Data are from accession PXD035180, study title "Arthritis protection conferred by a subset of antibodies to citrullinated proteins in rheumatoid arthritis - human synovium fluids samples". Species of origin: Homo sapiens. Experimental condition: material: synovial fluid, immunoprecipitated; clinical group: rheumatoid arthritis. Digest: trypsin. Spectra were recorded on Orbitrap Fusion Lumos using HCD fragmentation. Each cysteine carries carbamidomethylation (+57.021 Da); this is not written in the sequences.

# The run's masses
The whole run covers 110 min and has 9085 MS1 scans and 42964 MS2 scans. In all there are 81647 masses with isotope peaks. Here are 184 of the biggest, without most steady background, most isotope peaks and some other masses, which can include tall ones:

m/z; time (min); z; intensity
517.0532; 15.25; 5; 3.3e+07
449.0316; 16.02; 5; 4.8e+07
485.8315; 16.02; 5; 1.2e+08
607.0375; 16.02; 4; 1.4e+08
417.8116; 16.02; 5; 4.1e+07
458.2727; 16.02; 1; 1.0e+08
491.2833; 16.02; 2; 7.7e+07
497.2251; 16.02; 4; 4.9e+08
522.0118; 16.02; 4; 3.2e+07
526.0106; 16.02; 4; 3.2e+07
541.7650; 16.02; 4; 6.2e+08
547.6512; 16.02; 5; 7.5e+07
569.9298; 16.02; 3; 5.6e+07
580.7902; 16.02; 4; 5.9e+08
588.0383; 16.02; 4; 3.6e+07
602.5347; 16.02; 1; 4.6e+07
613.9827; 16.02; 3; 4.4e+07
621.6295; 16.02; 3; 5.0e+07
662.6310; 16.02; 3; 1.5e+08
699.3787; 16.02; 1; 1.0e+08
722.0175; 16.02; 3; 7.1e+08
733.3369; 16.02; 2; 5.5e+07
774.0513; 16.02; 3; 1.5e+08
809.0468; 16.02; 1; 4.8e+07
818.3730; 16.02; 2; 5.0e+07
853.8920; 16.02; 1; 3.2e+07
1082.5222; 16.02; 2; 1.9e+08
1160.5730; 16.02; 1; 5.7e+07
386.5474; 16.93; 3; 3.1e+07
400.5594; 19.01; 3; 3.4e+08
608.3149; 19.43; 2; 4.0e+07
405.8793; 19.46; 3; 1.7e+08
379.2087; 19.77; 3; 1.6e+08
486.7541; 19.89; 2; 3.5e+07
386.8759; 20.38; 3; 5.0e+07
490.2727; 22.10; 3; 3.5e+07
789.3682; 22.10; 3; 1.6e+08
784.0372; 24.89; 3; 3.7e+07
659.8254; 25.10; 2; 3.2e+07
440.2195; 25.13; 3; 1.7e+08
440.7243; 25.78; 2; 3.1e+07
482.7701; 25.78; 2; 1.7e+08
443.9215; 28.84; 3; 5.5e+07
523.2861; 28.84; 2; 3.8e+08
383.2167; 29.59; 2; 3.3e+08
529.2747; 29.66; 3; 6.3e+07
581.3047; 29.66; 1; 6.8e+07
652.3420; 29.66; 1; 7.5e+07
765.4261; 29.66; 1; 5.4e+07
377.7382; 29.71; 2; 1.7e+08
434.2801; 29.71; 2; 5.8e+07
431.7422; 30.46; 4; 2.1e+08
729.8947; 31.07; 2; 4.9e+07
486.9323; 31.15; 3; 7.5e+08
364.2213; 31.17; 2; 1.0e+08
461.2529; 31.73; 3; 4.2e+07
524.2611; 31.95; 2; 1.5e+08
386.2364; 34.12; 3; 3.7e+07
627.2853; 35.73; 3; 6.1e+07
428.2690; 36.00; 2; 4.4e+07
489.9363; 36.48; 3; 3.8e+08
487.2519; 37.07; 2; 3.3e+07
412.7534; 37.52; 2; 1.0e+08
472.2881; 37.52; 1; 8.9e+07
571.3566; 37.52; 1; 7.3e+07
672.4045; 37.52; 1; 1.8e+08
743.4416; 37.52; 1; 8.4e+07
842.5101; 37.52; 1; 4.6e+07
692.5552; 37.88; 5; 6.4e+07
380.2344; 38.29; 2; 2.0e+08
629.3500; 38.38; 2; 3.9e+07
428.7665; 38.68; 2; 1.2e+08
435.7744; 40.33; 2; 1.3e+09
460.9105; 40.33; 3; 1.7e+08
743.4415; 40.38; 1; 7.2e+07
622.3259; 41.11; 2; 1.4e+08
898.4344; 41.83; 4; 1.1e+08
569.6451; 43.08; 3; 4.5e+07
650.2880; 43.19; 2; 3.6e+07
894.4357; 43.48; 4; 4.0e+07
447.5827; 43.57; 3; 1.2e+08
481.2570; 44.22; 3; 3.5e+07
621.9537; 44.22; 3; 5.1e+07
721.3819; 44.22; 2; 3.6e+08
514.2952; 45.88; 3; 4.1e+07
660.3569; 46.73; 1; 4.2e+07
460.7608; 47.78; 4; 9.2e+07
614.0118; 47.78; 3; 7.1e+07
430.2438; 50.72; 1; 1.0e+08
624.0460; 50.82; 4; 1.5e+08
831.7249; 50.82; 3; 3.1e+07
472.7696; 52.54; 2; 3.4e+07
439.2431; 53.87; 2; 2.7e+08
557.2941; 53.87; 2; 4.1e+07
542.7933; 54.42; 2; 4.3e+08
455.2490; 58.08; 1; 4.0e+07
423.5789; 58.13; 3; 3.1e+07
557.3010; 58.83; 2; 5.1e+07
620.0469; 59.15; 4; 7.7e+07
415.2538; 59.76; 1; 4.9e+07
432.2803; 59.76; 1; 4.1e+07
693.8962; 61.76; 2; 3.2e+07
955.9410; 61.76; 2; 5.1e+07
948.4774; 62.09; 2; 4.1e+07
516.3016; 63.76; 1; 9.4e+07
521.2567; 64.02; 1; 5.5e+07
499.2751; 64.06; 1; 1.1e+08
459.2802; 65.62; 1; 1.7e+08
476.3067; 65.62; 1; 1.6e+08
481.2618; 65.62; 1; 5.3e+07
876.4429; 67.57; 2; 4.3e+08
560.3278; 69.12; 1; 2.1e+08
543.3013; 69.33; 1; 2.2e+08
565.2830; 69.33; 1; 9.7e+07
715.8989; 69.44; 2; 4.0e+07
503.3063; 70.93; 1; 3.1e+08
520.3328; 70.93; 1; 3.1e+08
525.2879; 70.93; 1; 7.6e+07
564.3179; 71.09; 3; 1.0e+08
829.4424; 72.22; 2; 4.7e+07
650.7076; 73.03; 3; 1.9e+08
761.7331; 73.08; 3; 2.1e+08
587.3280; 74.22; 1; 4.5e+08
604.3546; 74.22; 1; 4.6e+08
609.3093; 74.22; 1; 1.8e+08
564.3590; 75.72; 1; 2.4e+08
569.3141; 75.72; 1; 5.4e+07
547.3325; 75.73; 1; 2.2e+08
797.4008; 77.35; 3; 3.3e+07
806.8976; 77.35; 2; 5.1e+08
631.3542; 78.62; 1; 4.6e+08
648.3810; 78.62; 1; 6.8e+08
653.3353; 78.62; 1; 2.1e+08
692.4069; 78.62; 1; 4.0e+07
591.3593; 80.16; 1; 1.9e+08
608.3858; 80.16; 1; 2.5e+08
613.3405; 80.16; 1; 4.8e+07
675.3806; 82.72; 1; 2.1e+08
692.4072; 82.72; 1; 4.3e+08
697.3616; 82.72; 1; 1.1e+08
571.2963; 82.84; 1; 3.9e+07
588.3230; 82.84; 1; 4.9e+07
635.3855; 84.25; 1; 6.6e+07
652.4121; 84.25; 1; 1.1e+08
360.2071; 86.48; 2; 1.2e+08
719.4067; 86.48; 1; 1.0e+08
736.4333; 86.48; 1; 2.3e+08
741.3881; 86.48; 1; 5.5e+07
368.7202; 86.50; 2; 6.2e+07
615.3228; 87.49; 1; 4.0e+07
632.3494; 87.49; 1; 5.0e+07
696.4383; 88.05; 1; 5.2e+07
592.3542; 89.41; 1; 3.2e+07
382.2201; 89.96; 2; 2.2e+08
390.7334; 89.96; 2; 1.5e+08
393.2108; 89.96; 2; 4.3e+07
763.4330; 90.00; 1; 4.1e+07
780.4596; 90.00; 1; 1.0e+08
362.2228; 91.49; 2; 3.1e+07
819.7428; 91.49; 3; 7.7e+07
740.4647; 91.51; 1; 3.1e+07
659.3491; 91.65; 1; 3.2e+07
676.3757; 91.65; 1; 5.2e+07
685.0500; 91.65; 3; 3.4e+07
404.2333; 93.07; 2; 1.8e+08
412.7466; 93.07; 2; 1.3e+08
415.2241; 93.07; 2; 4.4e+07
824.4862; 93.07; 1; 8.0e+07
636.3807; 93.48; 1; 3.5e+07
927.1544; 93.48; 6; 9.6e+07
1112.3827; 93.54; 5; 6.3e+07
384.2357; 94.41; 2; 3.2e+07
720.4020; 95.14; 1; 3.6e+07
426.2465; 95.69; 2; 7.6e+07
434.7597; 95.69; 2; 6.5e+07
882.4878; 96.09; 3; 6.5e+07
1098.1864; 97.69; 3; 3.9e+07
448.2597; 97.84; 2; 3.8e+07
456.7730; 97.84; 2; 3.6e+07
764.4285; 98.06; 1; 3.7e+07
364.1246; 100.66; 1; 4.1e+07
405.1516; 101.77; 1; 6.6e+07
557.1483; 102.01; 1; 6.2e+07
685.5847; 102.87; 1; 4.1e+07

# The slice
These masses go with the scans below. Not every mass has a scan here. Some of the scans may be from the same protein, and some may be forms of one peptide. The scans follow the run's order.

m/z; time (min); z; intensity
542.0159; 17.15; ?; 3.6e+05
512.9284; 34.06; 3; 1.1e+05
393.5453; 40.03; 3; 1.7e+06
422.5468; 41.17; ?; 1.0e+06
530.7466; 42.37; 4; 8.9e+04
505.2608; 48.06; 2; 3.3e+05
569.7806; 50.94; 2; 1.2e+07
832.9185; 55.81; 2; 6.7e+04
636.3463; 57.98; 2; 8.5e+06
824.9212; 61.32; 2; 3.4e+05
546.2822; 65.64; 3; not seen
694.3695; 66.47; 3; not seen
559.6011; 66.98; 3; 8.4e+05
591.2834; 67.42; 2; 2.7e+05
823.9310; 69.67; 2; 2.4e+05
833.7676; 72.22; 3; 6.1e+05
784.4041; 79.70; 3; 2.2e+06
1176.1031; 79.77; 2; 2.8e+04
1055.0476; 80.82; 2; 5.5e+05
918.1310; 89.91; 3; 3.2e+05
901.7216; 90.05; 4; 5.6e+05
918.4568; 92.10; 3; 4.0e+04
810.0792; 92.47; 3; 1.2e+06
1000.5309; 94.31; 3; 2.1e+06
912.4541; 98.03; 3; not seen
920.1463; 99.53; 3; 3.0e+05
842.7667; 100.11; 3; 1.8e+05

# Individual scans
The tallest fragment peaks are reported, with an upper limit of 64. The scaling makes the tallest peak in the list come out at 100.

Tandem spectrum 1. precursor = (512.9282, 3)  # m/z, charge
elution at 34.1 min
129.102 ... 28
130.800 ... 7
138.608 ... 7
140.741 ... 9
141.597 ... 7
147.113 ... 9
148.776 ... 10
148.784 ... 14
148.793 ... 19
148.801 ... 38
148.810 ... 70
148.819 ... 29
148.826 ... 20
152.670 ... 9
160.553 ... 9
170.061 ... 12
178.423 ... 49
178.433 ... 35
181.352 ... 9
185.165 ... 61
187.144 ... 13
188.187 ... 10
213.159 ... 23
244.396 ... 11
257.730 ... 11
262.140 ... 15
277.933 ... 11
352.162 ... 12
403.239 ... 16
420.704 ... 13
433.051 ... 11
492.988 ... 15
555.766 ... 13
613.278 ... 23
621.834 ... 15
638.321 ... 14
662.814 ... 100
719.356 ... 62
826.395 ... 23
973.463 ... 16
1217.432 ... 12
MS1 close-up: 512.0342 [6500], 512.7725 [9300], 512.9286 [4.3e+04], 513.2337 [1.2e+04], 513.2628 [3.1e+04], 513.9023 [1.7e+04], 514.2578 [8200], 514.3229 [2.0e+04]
Assignments:
662.81 → y11^2
719.36 → y12^2
185.17 → a2
129.10 → y1-H2O
826.40 → y7
613.28 → y10^2
213.16 → b2
973.46 → y8
262.14 → y2
638.32 → b11^2
555.77 → y9^2
352.16 → int(VDH)
147.11 → y1
Ranking: {"VLVDHFGYTKDDK": 0.99}

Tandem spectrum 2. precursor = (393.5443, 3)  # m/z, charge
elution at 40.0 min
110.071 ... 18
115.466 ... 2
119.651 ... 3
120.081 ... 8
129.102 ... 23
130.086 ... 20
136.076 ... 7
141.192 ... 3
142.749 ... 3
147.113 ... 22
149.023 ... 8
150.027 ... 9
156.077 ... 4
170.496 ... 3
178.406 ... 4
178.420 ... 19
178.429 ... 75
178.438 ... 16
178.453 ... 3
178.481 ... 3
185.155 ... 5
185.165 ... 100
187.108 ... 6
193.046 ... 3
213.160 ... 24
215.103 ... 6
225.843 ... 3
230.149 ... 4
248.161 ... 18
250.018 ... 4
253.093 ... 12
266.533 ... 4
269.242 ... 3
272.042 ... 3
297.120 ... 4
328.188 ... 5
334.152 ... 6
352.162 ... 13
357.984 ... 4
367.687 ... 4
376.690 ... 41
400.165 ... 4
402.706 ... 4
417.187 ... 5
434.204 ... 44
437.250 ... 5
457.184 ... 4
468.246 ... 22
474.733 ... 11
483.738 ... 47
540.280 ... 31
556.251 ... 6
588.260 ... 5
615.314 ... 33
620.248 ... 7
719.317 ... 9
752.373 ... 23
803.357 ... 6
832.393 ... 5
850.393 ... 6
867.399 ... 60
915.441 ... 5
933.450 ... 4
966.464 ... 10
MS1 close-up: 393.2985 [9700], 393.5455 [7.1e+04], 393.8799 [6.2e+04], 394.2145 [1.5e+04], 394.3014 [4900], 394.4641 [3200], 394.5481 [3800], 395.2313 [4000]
Relative to scan 1, the neutral mass is about 358.15 Da lighter. The peaks in common include that scan's b2 and y1. Shifted by that mass, divided by the ion's charge: that scan's y7 to 468.25 (y4 here), y8 to 615.31 (y5 here), y9^2 to 376.69 (y6^2 here), y10^2 to 434.20 (y7^2 here), y11^2 to 483.74 (y8^2 here).
Assignments:
185.17 → a2
867.40 → y7
483.74 → y8^2
434.20 → y7^2
376.69 → y6^2
615.31 → y5
540.28 → y9^2
213.16 → b2
752.37 → y6
129.10 → y1-H2O
468.25 → y4
147.11 → y1
130.09 → y1-NH3
248.16 → y2
110.07 → Imm-H
352.16 → int(VDH)
253.09 → int(DH)
474.73 → y8-H2O^2
966.46 → y8
120.08 → Imm-F
136.08 → Imm-Y
215.10 → int(VD)
187.11 → int(VD-CO)
328.19 → int(LVD)
457.18 → int(DHFG)
230.15 → y2-H2O
400.17 → int(DHF)
367.69 → y6-H2O^2
Ranking: {"VLVDHFGYTK": 0.99}

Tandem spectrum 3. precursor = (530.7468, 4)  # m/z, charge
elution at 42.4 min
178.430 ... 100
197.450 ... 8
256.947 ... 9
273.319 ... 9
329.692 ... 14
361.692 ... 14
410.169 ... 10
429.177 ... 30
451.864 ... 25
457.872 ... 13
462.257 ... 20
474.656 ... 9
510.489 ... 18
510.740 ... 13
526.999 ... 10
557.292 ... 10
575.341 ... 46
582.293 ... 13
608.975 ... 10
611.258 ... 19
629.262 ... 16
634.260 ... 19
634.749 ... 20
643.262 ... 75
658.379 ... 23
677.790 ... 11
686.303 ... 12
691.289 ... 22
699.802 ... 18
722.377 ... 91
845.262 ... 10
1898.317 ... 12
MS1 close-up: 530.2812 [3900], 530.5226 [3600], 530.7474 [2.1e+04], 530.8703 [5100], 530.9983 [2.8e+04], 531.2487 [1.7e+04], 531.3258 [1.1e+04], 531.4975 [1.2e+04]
Assignments:
722.38 → y6
643.26 → b11^2
575.34 → y5
429.18 → b11^3
658.38 → y6-CH4SO
691.29 → b12-NH3^2
634.75 → b11-NH3^2
462.26 → y4
634.26 → b11-H2O^2
699.80 → b12^2
361.69 → y6^2
329.69 → y6-CH4SO^2
410.17 → b10^3
Ranking: {"DDKHEQDM[Oxidation]VNGIM[Oxidation]LSVEK": 0.90}

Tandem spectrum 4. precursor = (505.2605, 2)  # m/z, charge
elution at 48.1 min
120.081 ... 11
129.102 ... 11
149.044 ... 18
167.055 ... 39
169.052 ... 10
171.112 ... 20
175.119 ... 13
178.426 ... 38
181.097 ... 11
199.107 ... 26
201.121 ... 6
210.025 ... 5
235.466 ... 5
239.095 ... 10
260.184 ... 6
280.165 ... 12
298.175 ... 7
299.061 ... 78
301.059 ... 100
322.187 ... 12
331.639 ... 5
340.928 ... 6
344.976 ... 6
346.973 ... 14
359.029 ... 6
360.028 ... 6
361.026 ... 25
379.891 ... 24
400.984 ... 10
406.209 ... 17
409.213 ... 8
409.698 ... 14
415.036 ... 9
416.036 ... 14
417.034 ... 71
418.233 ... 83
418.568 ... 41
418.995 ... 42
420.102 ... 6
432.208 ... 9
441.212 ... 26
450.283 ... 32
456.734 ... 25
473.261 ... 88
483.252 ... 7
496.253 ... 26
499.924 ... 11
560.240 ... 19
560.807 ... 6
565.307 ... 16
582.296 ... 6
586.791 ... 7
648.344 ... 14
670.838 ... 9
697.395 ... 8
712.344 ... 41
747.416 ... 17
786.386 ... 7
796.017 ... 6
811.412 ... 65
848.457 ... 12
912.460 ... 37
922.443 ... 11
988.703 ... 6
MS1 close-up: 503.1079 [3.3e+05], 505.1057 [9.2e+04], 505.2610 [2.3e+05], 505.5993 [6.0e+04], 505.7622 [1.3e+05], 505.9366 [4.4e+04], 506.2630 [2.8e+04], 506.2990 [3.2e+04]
Assignments:
473.26 → precursor-CH4SO^2
811.41 → y6
712.34 → y5
912.46 → y7
450.28 → y3
496.25 → precursor-H2O^2
199.11 → b2
456.73 → y7^2
171.11 → a2
560.24 → b5
747.42 → y6-CH4SO
406.21 → y6^2
565.31 → y4
648.34 → y5-CH4SO
280.17 → b3-H2O
848.46 → y7-CH4SO
120.08 → Imm-F
129.10 → y1-H2O
181.10 → b2-H2O
432.21 → b7^2
298.18 → b3
Ranking: {"PTVM[Oxidation]DFRK": 0.99}

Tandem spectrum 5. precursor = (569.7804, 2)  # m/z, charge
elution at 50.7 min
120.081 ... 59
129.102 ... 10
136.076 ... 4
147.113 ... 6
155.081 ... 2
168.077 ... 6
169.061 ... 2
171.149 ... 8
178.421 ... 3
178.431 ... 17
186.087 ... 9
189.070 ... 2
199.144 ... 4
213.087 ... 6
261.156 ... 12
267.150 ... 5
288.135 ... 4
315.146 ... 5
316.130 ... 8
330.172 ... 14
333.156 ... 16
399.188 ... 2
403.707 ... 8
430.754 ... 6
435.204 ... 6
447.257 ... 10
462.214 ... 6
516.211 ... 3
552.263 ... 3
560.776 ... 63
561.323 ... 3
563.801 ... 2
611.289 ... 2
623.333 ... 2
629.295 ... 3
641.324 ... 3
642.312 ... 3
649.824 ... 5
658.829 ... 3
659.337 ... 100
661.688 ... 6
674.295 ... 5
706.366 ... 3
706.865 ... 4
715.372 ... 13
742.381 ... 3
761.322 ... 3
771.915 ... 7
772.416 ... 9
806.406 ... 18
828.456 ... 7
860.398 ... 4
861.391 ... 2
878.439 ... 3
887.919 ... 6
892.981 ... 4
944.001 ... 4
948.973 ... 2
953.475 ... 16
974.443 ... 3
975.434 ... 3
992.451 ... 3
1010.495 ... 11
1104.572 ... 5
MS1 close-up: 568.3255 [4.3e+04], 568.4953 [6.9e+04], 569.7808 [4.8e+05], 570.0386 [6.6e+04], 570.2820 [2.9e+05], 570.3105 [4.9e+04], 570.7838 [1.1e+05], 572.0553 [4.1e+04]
Assignments:
659.34 → y6
560.78 → precursor-H2O^2
120.08 → Imm-F
806.41 → y7
953.48 → y8
333.16 → b3
330.17 → y6^2
261.16 → y2
1010.50 → y9
447.26 → y4
129.10 → y1-H2O
186.09 → b2
316.13 → b3-NH3
403.71 → y7^2
147.11 → y1
168.08 → b2-H2O
462.21 → b4-H2O
213.09 → int(PD)
315.15 → b3-H2O
674.30 → b6-H2O
860.40 → b8-H2O
642.31 → y6-NH3
761.32 → b7-H2O
641.32 → y6-H2O
974.44 → b9-H2O
992.45 → b9
399.19 → int(PDSV)
169.06 → b2-NH3
Ranking: {"QGFFPDSVNK": 0.99}

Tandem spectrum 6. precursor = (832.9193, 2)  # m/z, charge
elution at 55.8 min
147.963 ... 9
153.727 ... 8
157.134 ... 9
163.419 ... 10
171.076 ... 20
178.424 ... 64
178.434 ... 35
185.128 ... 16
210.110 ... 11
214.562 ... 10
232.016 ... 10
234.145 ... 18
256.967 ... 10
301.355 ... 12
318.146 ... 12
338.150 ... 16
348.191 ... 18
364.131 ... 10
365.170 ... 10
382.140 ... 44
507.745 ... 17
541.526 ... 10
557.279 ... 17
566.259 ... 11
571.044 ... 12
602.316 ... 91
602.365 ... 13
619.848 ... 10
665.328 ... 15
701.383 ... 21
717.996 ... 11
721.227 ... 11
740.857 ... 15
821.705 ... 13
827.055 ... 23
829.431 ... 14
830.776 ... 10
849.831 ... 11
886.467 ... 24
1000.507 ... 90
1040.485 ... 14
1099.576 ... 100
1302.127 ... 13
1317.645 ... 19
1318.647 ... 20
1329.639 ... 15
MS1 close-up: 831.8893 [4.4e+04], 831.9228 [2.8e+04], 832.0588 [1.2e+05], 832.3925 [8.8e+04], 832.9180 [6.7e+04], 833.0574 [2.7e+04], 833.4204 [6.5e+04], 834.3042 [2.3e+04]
Assignments:
1099.58 → y11
602.32 → y6
1000.51 → y10
382.14 → int(YW[Dioxidation])
886.47 → y9
701.38 → y7
1318.65 → y12 M+1
1317.65 → y12
234.15 → y2
348.19 → b3
185.13 → b2
740.86 → y13^2
665.33 → b5
318.15 → int(W[Dioxidation]V)
566.26 → b4
157.13 → a2
Ranking: {"ALYW[Dioxidation]VNGQVPDGVSK": 0.90}

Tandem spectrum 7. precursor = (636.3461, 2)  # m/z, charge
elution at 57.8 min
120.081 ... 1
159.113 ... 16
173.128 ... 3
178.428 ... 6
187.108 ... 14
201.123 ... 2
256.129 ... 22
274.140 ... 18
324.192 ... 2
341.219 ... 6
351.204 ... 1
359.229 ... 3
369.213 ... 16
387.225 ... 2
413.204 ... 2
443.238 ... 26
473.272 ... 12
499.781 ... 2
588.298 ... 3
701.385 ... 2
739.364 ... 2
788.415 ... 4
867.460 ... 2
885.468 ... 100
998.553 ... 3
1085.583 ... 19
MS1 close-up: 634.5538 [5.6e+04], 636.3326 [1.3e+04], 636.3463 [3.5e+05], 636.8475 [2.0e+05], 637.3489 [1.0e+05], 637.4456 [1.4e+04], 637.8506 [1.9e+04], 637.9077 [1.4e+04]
Assignments:
885.47 → y9
443.24 → y9^2
256.13 → b3-H2O
1085.58 → y11
274.14 → b3
159.11 → a2
369.21 → b4-H2O
187.11 → b2
473.27 → y5
788.42 → y8
359.23 → a4
588.30 → y6
998.55 → y10
499.78 → y10^2
387.23 → b4
413.20 → int(PSLD)
201.12 → y2-NH3
701.39 → y7
867.46 → y9-H2O
Ranking: {"SVSLPSLDPASAK": 0.99}

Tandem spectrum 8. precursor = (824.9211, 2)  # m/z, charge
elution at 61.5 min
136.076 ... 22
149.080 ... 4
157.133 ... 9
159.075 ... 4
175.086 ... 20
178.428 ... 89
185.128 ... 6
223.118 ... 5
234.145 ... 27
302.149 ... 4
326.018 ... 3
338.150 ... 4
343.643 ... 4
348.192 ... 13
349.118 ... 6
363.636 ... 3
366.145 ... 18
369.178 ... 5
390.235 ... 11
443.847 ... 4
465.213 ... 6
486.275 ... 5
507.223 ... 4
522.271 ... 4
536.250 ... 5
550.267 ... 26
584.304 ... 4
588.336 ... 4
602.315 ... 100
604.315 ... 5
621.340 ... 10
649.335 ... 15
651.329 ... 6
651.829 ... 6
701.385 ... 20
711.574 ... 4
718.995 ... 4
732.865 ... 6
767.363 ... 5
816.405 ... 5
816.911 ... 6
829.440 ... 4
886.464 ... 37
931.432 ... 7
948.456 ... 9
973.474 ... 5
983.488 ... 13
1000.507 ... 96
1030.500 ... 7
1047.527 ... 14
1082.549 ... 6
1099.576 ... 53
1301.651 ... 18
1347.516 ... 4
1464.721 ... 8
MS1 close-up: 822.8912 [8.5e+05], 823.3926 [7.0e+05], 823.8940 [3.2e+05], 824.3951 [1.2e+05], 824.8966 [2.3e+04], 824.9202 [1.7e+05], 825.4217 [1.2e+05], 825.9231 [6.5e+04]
Compared with scan 6, the neutral mass is about 16.00 Da lighter. Shared peaks include that scan's b2, b3, y2, y6, y7, y9, y10 and y11. Shifted by that mass, divided by the ion's charge: that scan's b4 to 550.27, b5 to 649.34, y12 to 1301.65, y13^2 to 732.87.
Assignments:
602.32 → y6
1000.51 → y10
1099.58 → y11
886.46 → y9
234.15 → y2
550.27 → b4
136.08 → Imm-Y
701.39 → y7
366.15 → int(YW[Oxidation])
1301.65 → y12
649.34 → b5
1047.53 → b9
983.49 → y10-NH3
348.19 → b3
390.24 → y4
621.34 → a5
157.13 → a2
948.46 → b8
1464.72 → y13
931.43 → b8-NH3
1030.50 → b9-NH3
465.21 → int(YW[Oxidation]V)
651.83 → y12^2 M+1
1082.55 → y11-NH3
651.33 → y12^2
816.91 → precursor-NH3^2 M+1
185.13 → b2
732.87 → y13^2
816.41 → precursor-NH3^2
369.18 → int(VPDG)
338.15 → int(YW[Oxidation]-CO)
584.30 → y6-H2O
829.44 → y8
302.15 → int(W[Oxidation]V)
522.27 → a4
Ranking: {"ALYW[Oxidation]VNGQVPDGVSK": 0.90}

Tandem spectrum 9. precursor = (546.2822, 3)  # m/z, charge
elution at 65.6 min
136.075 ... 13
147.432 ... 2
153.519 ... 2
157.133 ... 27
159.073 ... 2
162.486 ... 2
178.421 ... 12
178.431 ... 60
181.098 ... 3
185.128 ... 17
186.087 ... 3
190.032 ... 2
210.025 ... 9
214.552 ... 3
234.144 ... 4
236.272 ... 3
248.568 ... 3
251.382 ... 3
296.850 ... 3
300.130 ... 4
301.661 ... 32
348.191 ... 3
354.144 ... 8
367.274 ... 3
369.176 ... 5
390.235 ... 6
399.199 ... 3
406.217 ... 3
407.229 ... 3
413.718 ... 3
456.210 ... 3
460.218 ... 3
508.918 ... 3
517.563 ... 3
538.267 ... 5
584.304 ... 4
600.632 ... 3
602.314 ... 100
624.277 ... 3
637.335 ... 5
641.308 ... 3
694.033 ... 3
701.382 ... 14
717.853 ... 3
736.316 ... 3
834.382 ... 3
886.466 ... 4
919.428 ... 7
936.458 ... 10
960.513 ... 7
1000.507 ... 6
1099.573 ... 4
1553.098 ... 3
Relative to scan 8, this peptide measures about 12.00 Da lighter. Shared peaks include scan 8's b3, y2, y4, y6, y7, y9, y10 and y11. Shifted by that mass: that scan's b4 to 538.27, b5 to 637.34, b8 to 936.46.
Assignments:
602.31 → y6
301.66 → y6^2
157.13 → a2
185.13 → b2
701.38 → y7
136.08 → Imm-Y
936.46 → b8
354.14 → int(YW[Trp->Kynurenin])
919.43 → b8-NH3
1000.51 → y10
390.24 → y4
369.18 → int(VPDG)
637.34 → b5
538.27 → b4
234.14 → y2
886.47 → y9
1099.57 → y11
584.30 → y6-H2O
300.13 → int(NGQ)
406.22 → y8-H2O^2
456.21 → int(PDGVS)
186.09 → int(GQ)
399.20 → int(VNGQ)
717.85 → y13-H2O^2
348.19 → b3
Ranking: {"ALYW[Trp->Kynurenin]VNGQVPDGVSK": 0.90}

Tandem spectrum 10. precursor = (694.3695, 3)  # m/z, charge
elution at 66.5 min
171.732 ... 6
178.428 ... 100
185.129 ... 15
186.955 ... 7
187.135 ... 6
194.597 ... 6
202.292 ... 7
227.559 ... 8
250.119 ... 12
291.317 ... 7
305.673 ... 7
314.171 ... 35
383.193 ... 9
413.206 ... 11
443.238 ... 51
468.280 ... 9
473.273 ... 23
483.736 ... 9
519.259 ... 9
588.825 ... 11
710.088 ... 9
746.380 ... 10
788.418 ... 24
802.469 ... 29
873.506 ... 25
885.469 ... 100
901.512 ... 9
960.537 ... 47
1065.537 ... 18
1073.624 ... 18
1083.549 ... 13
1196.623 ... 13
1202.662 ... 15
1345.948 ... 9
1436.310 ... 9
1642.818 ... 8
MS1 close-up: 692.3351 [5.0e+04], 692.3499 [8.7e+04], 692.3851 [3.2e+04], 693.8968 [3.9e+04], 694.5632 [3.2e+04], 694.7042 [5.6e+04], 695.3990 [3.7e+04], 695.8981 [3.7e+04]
Against scan 7, the neutral mass is about 809.41 Da heavier. Shared peaks include that scan's y5, y8, y9 and y9^2. Moved by the same mass: scan 7's b3 to 1083.55 (b9 here), b4 to 1196.62 (b10 here).
Assignments:
885.47 → y9
443.24 → y9^2
788.42 → y8
473.27 → y5
1065.54 → b9-H2O
1083.55 → b9
1196.62 → b10
250.12 → a2
413.21 → int(PSLD)
519.26 → b4
Ranking: {"NYQLYKSVSLPSLDPASAK": 0.90}

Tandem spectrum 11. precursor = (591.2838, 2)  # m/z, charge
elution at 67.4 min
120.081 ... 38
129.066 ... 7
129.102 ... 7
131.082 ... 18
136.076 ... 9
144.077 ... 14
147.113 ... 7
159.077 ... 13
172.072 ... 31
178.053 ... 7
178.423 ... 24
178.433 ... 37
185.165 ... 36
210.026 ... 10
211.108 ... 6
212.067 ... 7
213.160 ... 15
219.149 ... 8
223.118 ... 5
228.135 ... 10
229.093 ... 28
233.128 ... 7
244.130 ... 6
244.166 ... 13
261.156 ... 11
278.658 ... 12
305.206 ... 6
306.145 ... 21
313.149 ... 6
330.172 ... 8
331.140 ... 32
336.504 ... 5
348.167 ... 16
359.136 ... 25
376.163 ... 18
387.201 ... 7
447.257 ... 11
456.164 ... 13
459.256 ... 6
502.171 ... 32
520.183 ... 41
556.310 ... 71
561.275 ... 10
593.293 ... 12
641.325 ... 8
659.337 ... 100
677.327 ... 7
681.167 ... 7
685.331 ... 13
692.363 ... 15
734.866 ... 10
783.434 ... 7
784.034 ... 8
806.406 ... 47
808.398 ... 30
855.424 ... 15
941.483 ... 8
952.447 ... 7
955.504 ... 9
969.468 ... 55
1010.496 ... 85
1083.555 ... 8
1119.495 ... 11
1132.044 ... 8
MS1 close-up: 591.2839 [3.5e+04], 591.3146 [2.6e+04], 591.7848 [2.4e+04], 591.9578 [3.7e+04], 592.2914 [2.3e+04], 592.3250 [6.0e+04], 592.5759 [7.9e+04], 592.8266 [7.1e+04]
Compared with scan 5, the neutral mass is about 43.01 Da heavier. Recurring here: that scan's y1, y2, y4, y6, y6^2, y7 and y9. Shifted by that mass: scan 5's b2 to 229.09, b3 to 376.16.
Assignments:
659.34 → y6
1010.50 → y9
806.41 → y7
120.08 → Imm-F
172.07 → b1
229.09 → b2
359.14 → b3-NH3
376.16 → b3
348.17 → a3
144.08 → a1
261.16 → y2
447.26 → y4
641.33 → y6-H2O
330.17 → y6^2
129.10 → y1-H2O
147.11 → y1
212.07 → b2-NH3
244.13 → y2-NH3
Ranking: {"[Carbamyl]-QGFFPDSVNK": 0.85, "none of these": 0.15}

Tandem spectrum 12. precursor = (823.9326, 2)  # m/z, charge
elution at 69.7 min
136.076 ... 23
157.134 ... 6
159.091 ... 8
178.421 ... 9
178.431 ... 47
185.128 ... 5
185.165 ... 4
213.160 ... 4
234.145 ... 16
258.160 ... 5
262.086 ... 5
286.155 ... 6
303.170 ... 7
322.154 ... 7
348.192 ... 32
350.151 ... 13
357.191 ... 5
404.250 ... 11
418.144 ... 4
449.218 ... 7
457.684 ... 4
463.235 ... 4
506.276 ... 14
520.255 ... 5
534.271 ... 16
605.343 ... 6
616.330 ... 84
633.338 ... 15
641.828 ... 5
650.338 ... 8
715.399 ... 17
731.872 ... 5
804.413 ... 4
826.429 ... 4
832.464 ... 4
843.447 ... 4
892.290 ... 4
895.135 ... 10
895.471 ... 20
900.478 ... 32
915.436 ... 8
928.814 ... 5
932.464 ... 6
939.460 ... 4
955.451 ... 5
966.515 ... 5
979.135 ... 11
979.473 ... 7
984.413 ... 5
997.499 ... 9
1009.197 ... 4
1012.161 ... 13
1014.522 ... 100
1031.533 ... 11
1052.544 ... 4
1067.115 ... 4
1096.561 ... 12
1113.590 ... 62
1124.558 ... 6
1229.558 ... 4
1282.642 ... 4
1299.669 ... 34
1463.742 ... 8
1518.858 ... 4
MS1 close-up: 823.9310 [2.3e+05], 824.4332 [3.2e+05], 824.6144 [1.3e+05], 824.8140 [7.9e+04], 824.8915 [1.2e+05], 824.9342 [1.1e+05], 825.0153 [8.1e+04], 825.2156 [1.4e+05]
Assignments: none
Ranking: unassigned

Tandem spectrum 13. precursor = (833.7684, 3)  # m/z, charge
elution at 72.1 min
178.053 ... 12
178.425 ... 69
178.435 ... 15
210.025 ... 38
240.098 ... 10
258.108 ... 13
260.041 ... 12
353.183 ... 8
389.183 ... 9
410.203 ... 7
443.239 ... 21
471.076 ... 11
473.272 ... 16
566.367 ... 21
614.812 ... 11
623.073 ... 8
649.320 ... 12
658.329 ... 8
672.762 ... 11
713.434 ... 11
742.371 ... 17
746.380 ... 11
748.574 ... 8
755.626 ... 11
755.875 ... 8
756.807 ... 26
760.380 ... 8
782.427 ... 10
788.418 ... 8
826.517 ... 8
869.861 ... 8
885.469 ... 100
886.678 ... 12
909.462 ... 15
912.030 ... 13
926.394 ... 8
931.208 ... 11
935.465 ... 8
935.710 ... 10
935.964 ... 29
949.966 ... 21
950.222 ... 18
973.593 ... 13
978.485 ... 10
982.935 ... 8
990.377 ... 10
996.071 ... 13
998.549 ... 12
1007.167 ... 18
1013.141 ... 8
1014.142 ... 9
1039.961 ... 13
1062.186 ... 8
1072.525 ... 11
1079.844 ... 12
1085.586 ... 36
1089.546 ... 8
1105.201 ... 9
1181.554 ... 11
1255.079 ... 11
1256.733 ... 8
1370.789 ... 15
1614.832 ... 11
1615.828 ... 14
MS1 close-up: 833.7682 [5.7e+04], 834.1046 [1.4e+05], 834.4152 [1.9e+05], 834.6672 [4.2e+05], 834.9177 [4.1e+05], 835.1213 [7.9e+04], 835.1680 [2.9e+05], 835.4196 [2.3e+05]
Assignments:
885.47 → y9
1085.59 → y11
443.24 → y9^2
742.37 → b12-H2O^2
473.27 → y5
909.46 → b7
1615.83 → b13 M+1
998.55 → y10
649.32 → b10-H2O^2
1614.83 → b13
1072.53 → b8
614.81 → b9^2
658.33 → b10^2
1089.55 → b19-NH3^2
788.42 → y8
Ranking: {"FSRNYQLYK[Formyl]SVSLPSLDPASAK": 0.35, "none of these": 0.65}

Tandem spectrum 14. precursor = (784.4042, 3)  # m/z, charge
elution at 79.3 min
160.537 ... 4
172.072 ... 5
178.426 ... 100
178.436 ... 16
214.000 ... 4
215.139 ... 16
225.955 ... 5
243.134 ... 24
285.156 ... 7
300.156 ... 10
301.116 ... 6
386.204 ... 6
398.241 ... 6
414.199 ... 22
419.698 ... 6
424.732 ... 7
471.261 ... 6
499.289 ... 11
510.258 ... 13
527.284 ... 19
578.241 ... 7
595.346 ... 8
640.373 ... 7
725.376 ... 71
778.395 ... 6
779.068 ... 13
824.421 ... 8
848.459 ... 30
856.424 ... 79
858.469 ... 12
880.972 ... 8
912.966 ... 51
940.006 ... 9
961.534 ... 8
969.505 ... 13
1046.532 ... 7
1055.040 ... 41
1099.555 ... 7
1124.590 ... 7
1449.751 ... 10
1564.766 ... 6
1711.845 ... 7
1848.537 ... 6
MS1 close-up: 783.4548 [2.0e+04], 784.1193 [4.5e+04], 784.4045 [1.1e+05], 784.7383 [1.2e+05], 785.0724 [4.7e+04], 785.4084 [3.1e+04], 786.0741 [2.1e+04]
Assignments:
856.42 → y14^2
725.38 → y12^2
912.97 → y15^2
1055.04 → y18^2
848.46 → y7
243.13 → b2
414.20 → b4
527.28 → b5
215.14 → a2
969.51 → y16^2
510.26 → b5-NH3
499.29 → a5
300.16 → b3
1449.75 → y12
961.53 → y8
824.42 → y14-CH4SO^2
880.97 → y15-CH4SO^2
285.16 → int(GNL)
640.37 → b6
1046.53 → y18-NH3^2
1711.85 → y14
424.73 → y7^2
1564.77 → y13
778.40 → precursor-H2O^3
398.24 → int(GNLI)
301.12 → int(EGN)
386.20 → a4
172.07 → int(GN)
Ranking: {"IEGNLIFDPNNYLPKESM[Oxidation]LK": 0.99}

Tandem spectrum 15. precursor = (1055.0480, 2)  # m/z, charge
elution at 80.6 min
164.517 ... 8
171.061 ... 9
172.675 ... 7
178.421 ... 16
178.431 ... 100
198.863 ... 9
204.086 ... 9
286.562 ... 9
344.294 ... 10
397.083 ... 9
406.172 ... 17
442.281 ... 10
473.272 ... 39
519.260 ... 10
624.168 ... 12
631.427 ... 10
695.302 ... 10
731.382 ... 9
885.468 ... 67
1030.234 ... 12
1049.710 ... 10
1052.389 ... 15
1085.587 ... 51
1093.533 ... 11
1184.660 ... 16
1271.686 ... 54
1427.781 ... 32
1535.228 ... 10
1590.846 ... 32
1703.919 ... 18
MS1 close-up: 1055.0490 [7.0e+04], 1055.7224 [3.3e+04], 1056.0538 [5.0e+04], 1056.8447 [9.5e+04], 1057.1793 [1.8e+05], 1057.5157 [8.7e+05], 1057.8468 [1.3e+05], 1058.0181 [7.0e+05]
Assignments:
885.47 → y9
1271.69 → y13
1085.59 → y11
473.27 → y5
1427.78 → y14
1590.85 → y15
1703.92 → y16
406.17 → b3
1184.66 → y12
1093.53 → b9-H2O
519.26 → b4
Ranking: {"NYQLYK[Formyl]SVSLPSLDPASAK": 0.40, "none of these": 0.60}

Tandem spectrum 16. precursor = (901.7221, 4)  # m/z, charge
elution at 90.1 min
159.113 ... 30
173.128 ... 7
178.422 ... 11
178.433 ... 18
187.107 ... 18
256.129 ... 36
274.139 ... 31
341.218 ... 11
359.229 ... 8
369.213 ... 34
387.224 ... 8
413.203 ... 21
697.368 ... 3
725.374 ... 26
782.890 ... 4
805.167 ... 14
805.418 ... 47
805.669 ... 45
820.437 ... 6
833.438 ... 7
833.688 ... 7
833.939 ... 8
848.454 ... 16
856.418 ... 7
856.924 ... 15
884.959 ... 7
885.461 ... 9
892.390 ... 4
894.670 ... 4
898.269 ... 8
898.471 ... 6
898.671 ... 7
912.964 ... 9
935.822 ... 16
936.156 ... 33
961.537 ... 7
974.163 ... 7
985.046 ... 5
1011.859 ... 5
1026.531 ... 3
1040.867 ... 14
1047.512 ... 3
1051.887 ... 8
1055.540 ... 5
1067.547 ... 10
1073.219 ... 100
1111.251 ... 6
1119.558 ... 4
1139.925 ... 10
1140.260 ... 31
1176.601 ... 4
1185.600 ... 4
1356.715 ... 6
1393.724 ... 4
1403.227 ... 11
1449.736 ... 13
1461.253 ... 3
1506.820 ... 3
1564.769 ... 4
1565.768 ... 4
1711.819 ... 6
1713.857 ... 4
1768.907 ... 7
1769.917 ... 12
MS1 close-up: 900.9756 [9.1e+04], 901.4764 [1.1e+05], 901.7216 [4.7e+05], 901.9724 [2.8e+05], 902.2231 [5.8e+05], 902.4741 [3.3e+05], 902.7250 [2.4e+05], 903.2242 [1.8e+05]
Compared with scan 14, this peptide measures about 1252.67 Da heavier. The peaks in common include scan 14's y7, y8, y12, y12^2, y13, y14^2 and y15^2.
Assignments:
1073.22 → y29^3
256.13 → b3-H2O
369.21 → b4-H2O
936.16 → y25^3 M+1
1140.26 → y31^3 M+1
274.14 → b3
159.11 → a2
725.37 → y12^2
413.20 → int(PSLD)
187.11 → b2
848.45 → y7
935.82 → y25^3
856.92 → y14^2 M+1
1040.87 → y28^3
1449.74 → y12
1403.23 → y25^2
341.22 → int(NLI)
1139.93 → y31^3
912.96 → y15^2
359.23 → a4
387.22 → b4
833.94 → b17^2
974.16 → y26^3
856.42 → y14^2
961.54 → y8
833.69 → y30^4 M+1
833.44 → y30^4
1011.86 → y27^3
1565.77 → y13 M+1
1119.56 → y19^2
782.89 → y13^2
1564.77 → y13
1026.53 → y17^2
Ranking: {"SVSLPSLDPASAKIEGNLIFDPNNYLPKESM[Oxidation]LK": 0.99}

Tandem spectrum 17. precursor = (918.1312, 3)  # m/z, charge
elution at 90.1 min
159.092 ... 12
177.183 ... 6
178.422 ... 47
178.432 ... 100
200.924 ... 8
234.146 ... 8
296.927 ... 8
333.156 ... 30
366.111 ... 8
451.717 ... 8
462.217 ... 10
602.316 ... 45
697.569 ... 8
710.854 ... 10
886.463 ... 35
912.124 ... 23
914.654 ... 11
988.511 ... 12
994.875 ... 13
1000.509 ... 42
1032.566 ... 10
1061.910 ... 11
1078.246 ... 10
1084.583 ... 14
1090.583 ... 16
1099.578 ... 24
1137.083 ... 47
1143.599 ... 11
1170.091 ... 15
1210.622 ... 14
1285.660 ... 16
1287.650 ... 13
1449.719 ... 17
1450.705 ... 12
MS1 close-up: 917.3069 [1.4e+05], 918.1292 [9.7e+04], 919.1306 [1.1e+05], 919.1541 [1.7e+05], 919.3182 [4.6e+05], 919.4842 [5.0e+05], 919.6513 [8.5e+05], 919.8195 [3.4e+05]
Compared with scan 5, the neutral mass is about 1613.83 Da heavier. The peaks in common include scan 5's b3. Moved by the same mass, divided by the ion's charge: scan 5's y6^2 to 1137.08 (y21^2 here), y7^2 to 1210.62 (y22^2 here).
Assignments:
1137.08 → y21^2
602.32 → y6
1000.51 → y10
886.46 → y9
333.16 → b3
1099.58 → y11
912.12 → precursor-H2O^3
1449.72 → b13-H2O
1285.66 → y12
1210.62 → y22^2
1287.65 → b12-NH3
1450.71 → b13-NH3
159.09 → Imm-W
462.22 → b4-H2O
234.15 → y2
Ranking: {"QGFFPDSVNKALYWVNGQVPDGVSK": 0.90}

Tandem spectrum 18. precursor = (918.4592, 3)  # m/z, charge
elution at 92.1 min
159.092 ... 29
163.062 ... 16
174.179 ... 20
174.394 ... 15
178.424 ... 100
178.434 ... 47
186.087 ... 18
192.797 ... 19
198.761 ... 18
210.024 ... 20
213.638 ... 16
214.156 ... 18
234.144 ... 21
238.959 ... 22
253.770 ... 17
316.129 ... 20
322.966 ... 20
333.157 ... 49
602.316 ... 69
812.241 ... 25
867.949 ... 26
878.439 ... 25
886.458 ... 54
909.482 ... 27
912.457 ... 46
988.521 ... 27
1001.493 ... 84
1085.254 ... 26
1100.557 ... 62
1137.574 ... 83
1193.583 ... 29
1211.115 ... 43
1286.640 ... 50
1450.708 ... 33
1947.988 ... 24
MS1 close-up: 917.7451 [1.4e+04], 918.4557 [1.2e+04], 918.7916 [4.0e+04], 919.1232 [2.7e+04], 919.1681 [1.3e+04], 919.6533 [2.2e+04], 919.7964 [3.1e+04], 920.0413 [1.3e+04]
Relative to scan 17, this peptide measures about 0.98 Da heavier. Shared peaks include that scan's b3, y2, y6 and y9. Shifted by that mass, divided by the ion's charge: scan 17's y10 to 1001.49, y11 to 1100.56, y12 to 1286.64, y21^2 to 1137.57, y22^2 to 1211.12.
Assignments:
1001.49 → y10
1137.57 → y21^2
602.32 → y6
1100.56 → y11
886.46 → y9
1286.64 → y12
333.16 → b3
912.46 → precursor-H2O^3
1211.12 → y22^2
1450.71 → b13-NH3
159.09 → Imm-W
234.14 → y2
316.13 → b3-NH3
186.09 → b2
Ranking: {"QGFFPDSVNKALYWVN[Deamidated]GQVPDGVSK": 0.90}

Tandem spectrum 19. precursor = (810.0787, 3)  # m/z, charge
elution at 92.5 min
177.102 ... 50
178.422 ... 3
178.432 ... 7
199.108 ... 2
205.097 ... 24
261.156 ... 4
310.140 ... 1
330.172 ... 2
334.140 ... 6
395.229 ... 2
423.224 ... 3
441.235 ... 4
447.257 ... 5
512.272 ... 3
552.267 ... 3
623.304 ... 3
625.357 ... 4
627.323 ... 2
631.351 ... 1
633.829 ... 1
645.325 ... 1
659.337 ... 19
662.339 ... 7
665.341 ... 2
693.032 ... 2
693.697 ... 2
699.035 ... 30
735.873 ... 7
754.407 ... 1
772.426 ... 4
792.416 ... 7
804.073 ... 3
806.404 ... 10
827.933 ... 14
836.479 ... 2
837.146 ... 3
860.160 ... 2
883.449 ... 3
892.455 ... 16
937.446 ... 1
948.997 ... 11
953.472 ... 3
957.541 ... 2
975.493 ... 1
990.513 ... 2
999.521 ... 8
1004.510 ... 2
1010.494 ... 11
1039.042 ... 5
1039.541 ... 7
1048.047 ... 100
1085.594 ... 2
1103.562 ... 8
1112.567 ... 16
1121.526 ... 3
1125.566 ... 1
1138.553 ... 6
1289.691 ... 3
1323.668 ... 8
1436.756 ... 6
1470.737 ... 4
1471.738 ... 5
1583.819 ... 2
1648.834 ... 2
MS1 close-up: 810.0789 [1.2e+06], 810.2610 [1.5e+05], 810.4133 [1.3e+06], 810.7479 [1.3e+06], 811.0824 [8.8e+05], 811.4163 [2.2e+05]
Relative to scan 5, this peptide measures about 1289.67 Da heavier. The peaks in common include scan 5's y2, y4, y6, y6^2, y7, y8 and y9.
Assignments:
1048.05 → y19^2
177.10 → a2
699.04 → y19^3
205.10 → b2
659.34 → y6
1112.57 → y20^2
892.46 → y16^2
827.93 → y15^2
949.00 → y17^2
1010.49 → y9
806.40 → y7
999.52 → y18^2
1323.67 → y12
1103.56 → y20-H2O^2
792.42 → y14^2
1039.54 → y19-NH3^2
735.87 → y13^2
662.34 → y12^2
334.14 → b3
1138.55 → y10
447.26 → y4
1039.04 → y19-H2O^2
1471.74 → y13 M+1
1470.74 → y13
625.36 → int(PTLEAL)
261.16 → y2
441.24 → int(EPTL)
1121.53 → y10-NH3
953.47 → y8
512.27 → int(PTLEA)
883.45 → y16-H2O^2
804.07 → precursor-H2O^3
330.17 → y6^2
1583.82 → y14
990.51 → y18-H2O^2
199.11 → int(PT)
633.83 → y11^2
645.33 → b6
Ranking: {"GFEPTLEALFGKQGFFPDSVNK": 0.99}

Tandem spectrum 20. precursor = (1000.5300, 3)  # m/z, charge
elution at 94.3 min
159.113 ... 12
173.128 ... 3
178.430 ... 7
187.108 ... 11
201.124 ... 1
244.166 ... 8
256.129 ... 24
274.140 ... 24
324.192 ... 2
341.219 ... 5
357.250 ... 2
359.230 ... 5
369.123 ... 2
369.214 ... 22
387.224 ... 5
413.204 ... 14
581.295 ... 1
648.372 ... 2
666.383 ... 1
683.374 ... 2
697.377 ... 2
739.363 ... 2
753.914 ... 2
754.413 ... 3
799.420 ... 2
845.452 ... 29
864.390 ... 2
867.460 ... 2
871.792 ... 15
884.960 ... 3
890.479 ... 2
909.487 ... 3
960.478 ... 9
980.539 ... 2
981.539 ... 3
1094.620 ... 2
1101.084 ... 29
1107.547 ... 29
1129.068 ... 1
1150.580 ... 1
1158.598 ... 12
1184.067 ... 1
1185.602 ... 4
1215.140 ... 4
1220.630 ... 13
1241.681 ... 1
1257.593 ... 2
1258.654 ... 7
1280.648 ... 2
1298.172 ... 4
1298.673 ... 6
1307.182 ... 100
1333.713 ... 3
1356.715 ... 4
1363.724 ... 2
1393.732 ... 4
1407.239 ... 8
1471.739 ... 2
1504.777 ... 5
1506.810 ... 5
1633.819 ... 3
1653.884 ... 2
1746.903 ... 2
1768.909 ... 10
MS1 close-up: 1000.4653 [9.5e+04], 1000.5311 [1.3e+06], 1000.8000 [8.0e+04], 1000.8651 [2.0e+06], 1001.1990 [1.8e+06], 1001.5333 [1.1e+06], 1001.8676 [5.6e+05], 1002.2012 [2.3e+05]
Against scan 7, this peptide measures about 1727.89 Da heavier. Recurring here: that scan's b2, b3 and b4. Shifted by that mass, divided by the ion's charge: that scan's y9^2 to 1307.18 (y24^2 here), y10^2 to 1363.72 (y25^2 here).
Assignments:
1307.18 → y24^2
845.45 → y7
1101.08 → y20^2
1107.55 → y9
256.13 → b3-H2O
274.14 → b3
369.21 → b4-H2O
413.20 → int(PSLD)
1220.63 → y10
1158.60 → y21^2
159.11 → a2
187.11 → b2
960.48 → y8
244.17 → y2
1407.24 → y26^2
1258.65 → y23^2
1298.67 → y24-NH3^2
341.22 → int(NLI)
359.23 → a4
1504.78 → y13
387.22 → b4
1215.14 → y22^2
1298.17 → y24-H2O^2
909.49 → y25^3
1633.82 → y14
173.13 → int(SL-CO)
1333.71 → y11
1746.90 → y15
1363.72 → y25^2
799.42 → b8
890.48 → b18^2
357.25 → y3
666.38 → b7-H2O
581.30 → int(PSLDPA)
201.12 → int(SL)
Ranking: {"SVSLPSLDPASAKIEGNLIFDPNNYLPK": 0.99}

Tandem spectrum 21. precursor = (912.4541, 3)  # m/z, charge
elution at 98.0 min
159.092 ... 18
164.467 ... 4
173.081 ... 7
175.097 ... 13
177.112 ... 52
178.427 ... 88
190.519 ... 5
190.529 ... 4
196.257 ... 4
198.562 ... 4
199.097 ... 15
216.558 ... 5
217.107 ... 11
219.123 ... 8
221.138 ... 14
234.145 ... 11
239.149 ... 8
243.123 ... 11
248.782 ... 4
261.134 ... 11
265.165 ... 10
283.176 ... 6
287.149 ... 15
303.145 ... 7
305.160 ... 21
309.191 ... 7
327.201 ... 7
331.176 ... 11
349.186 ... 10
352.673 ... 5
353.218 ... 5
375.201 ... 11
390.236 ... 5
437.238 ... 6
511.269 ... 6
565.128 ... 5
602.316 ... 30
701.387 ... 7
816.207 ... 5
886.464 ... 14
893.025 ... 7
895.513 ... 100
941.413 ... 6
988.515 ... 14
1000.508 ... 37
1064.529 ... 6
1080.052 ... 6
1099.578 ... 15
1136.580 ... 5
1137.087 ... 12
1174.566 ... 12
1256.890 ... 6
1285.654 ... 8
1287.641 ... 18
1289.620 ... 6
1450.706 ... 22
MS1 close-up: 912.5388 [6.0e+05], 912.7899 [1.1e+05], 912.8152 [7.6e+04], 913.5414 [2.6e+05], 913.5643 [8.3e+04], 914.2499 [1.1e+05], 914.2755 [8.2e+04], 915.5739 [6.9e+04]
Against scan 17, this peptide measures about 17.03 Da lighter. The peaks in common include scan 17's y2, y6, y9, y10, y11, y12 and y21^2.
Assignments:
1000.51 → y10
602.32 → y6
1450.71 → b13
1287.64 → b12
159.09 → Imm-W
1099.58 → y11
886.46 → y9
1174.57 → b11
1137.09 → y21^2
234.15 → y2
1285.65 → y12
701.39 → y7
1080.05 → y20-NH3^2
390.24 → y4
Ranking: {"[Gln->pyro-Glu]-QGFFPDSVNKALYWVNGQVPDGVSK": 0.90}

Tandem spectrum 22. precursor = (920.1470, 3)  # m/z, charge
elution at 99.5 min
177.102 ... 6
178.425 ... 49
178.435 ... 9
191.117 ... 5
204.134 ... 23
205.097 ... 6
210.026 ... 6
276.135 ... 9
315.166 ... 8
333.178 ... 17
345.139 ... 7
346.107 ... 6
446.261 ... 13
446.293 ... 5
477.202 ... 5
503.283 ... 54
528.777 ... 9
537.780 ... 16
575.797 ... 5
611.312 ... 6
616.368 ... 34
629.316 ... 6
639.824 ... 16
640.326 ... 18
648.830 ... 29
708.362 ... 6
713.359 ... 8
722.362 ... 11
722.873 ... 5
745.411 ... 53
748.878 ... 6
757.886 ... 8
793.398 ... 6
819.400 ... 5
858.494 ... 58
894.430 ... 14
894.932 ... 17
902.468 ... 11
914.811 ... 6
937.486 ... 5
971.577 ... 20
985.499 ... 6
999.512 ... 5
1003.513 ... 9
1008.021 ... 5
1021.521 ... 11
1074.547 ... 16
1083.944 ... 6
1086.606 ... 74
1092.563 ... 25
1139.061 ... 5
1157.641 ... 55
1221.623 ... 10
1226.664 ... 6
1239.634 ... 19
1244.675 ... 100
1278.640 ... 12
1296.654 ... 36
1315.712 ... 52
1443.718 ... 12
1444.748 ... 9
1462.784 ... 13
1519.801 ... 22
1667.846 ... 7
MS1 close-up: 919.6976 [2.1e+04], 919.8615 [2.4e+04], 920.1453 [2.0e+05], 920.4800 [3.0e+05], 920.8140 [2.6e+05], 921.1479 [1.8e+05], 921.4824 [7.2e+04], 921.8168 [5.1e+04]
Assignments:
1244.68 → y12
1086.61 → y10
858.49 → y8
1157.64 → y11
503.28 → y5
745.41 → y7
1315.71 → y13
1296.65 → b12
616.37 → y6
648.83 → b12^2
1092.56 → b10
204.13 → y2
1519.80 → y15
971.58 → y9
1239.63 → b11
640.33 → b12-H2O^2 M+1
894.93 → b17^2 M+1
333.18 → y3
537.78 → b10-H2O^2
1074.55 → b10-H2O
639.82 → b12-H2O^2
894.43 → b17^2
446.26 → y4
1462.78 → y14
1443.72 → b13
1278.64 → b12-H2O
722.36 → b13^2
902.47 → b8-H2O
1021.52 → b9
1221.62 → b11-H2O
276.14 → int(AFG)
1003.51 → b9-H2O
757.89 → b14^2
315.17 → y3-H2O
713.36 → b13-H2O^2
345.14 → int(ASAD)
346.11 → b3-H2O
177.10 → int(FG-CO)
611.31 → b11-H2O^2
748.88 → b14-H2O^2
1226.66 → y12-H2O
205.10 → int(FG)
477.20 → b4
Ranking: {"ESM[Oxidation]LKTTLTAFGFASADLIEIGLEGK": 0.99}

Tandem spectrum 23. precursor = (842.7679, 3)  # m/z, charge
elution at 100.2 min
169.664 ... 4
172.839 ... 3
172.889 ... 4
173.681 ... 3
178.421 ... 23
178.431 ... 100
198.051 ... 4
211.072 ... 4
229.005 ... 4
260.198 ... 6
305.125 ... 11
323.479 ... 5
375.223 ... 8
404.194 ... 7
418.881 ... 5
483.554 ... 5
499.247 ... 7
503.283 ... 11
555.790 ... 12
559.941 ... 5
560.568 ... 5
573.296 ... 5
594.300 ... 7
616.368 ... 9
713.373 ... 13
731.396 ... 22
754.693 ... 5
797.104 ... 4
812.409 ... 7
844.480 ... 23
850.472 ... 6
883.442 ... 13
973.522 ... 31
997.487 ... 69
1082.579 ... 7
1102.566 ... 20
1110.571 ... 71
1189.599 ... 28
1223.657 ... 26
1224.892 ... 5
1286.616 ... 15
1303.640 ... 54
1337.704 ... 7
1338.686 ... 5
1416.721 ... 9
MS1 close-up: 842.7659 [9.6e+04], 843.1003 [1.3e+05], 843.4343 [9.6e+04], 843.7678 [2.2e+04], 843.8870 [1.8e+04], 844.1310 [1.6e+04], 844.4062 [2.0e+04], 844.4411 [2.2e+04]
Assignments:
1110.57 → b10
997.49 → b9
1303.64 → y11
973.52 → y8
1189.60 → y10
1223.66 → b11
844.48 → y7
731.40 → y6
1102.57 → y9
1286.62 → y11-NH3
883.44 → b8
555.79 → b10^2
503.28 → y4
305.13 → b2
1416.72 → y12
616.37 → y5
375.22 → y3
1337.70 → b12
404.19 → b3
812.41 → b7
499.25 → b9^2
1082.58 → a10
260.20 → y2
Ranking: {"[Carbamyl]-NFVASHIANILNSEELDIQDLK": 0.80, "none of these": 0.20}

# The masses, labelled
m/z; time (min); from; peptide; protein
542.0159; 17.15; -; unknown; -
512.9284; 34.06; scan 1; VLVDHFGYTKDDK; APOB
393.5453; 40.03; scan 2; VLVDHFGYTK; APOB
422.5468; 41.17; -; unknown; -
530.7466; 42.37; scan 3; DDKHEQDM[Oxidation]VNGIM[Oxidation]LSVEK; APOB
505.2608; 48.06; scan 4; PTVM[Oxidation]DFRK; APOB
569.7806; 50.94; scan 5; QGFFPDSVNK; APOB
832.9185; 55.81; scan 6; ALYW[Dioxidation]VNGQVPDGVSK; APOB
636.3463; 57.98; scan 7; SVSLPSLDPASAK; APOB
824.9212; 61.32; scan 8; ALYW[Oxidation]VNGQVPDGVSK; APOB
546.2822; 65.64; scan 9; ALYW[Trp->Kynurenin]VNGQVPDGVSK; APOB
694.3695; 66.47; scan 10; NYQLYKSVSLPSLDPASAK; APOB
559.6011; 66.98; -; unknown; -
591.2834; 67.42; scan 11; [Carbamyl]-QGFFPDSVNK; APOB
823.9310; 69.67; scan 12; unknown; -
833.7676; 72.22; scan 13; FSRNYQLYK[Formyl]SVSLPSLDPASAK (only a guess); APOB, if the peptide is right
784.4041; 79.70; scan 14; IEGNLIFDPNNYLPKESM[Oxidation]LK; APOB
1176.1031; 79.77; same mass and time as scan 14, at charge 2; IEGNLIFDPNNYLPKESM[Oxidation]LK; APOB
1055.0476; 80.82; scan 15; NYQLYK[Formyl]SVSLPSLDPASAK (only a guess); APOB, if the peptide is right
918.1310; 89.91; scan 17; QGFFPDSVNKALYWVNGQVPDGVSK; APOB
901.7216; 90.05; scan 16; SVSLPSLDPASAKIEGNLIFDPNNYLPKESM[Oxidation]LK; APOB
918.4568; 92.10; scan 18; QGFFPDSVNKALYWVN[Deamidated]GQVPDGVSK; APOB
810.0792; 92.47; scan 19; GFEPTLEALFGKQGFFPDSVNK; APOB
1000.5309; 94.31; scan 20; SVSLPSLDPASAKIEGNLIFDPNNYLPK; APOB
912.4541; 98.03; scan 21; [Gln->pyro-Glu]-QGFFPDSVNKALYWVNGQVPDGVSK; APOB
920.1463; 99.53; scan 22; ESM[Oxidation]LKTTLTAFGFASADLIEIGLEGK; APOB
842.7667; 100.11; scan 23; [Carbamyl]-NFVASHIANILNSEELDIQDLK (uncertain); APOB, if the peptide is right

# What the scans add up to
- Scans 1, 2, 3, 4, 5, 6, 7, 8, 9, 10, 11, 14, 16, 17, 18, 19, 20, 21 and 22: 14 peptides of Apolipoprotein B-100 (APOB, P04114). These scans cover residues 625-632 and 636-760 of its 4563 residues. Scans 13, 15 and 23 may belong here too.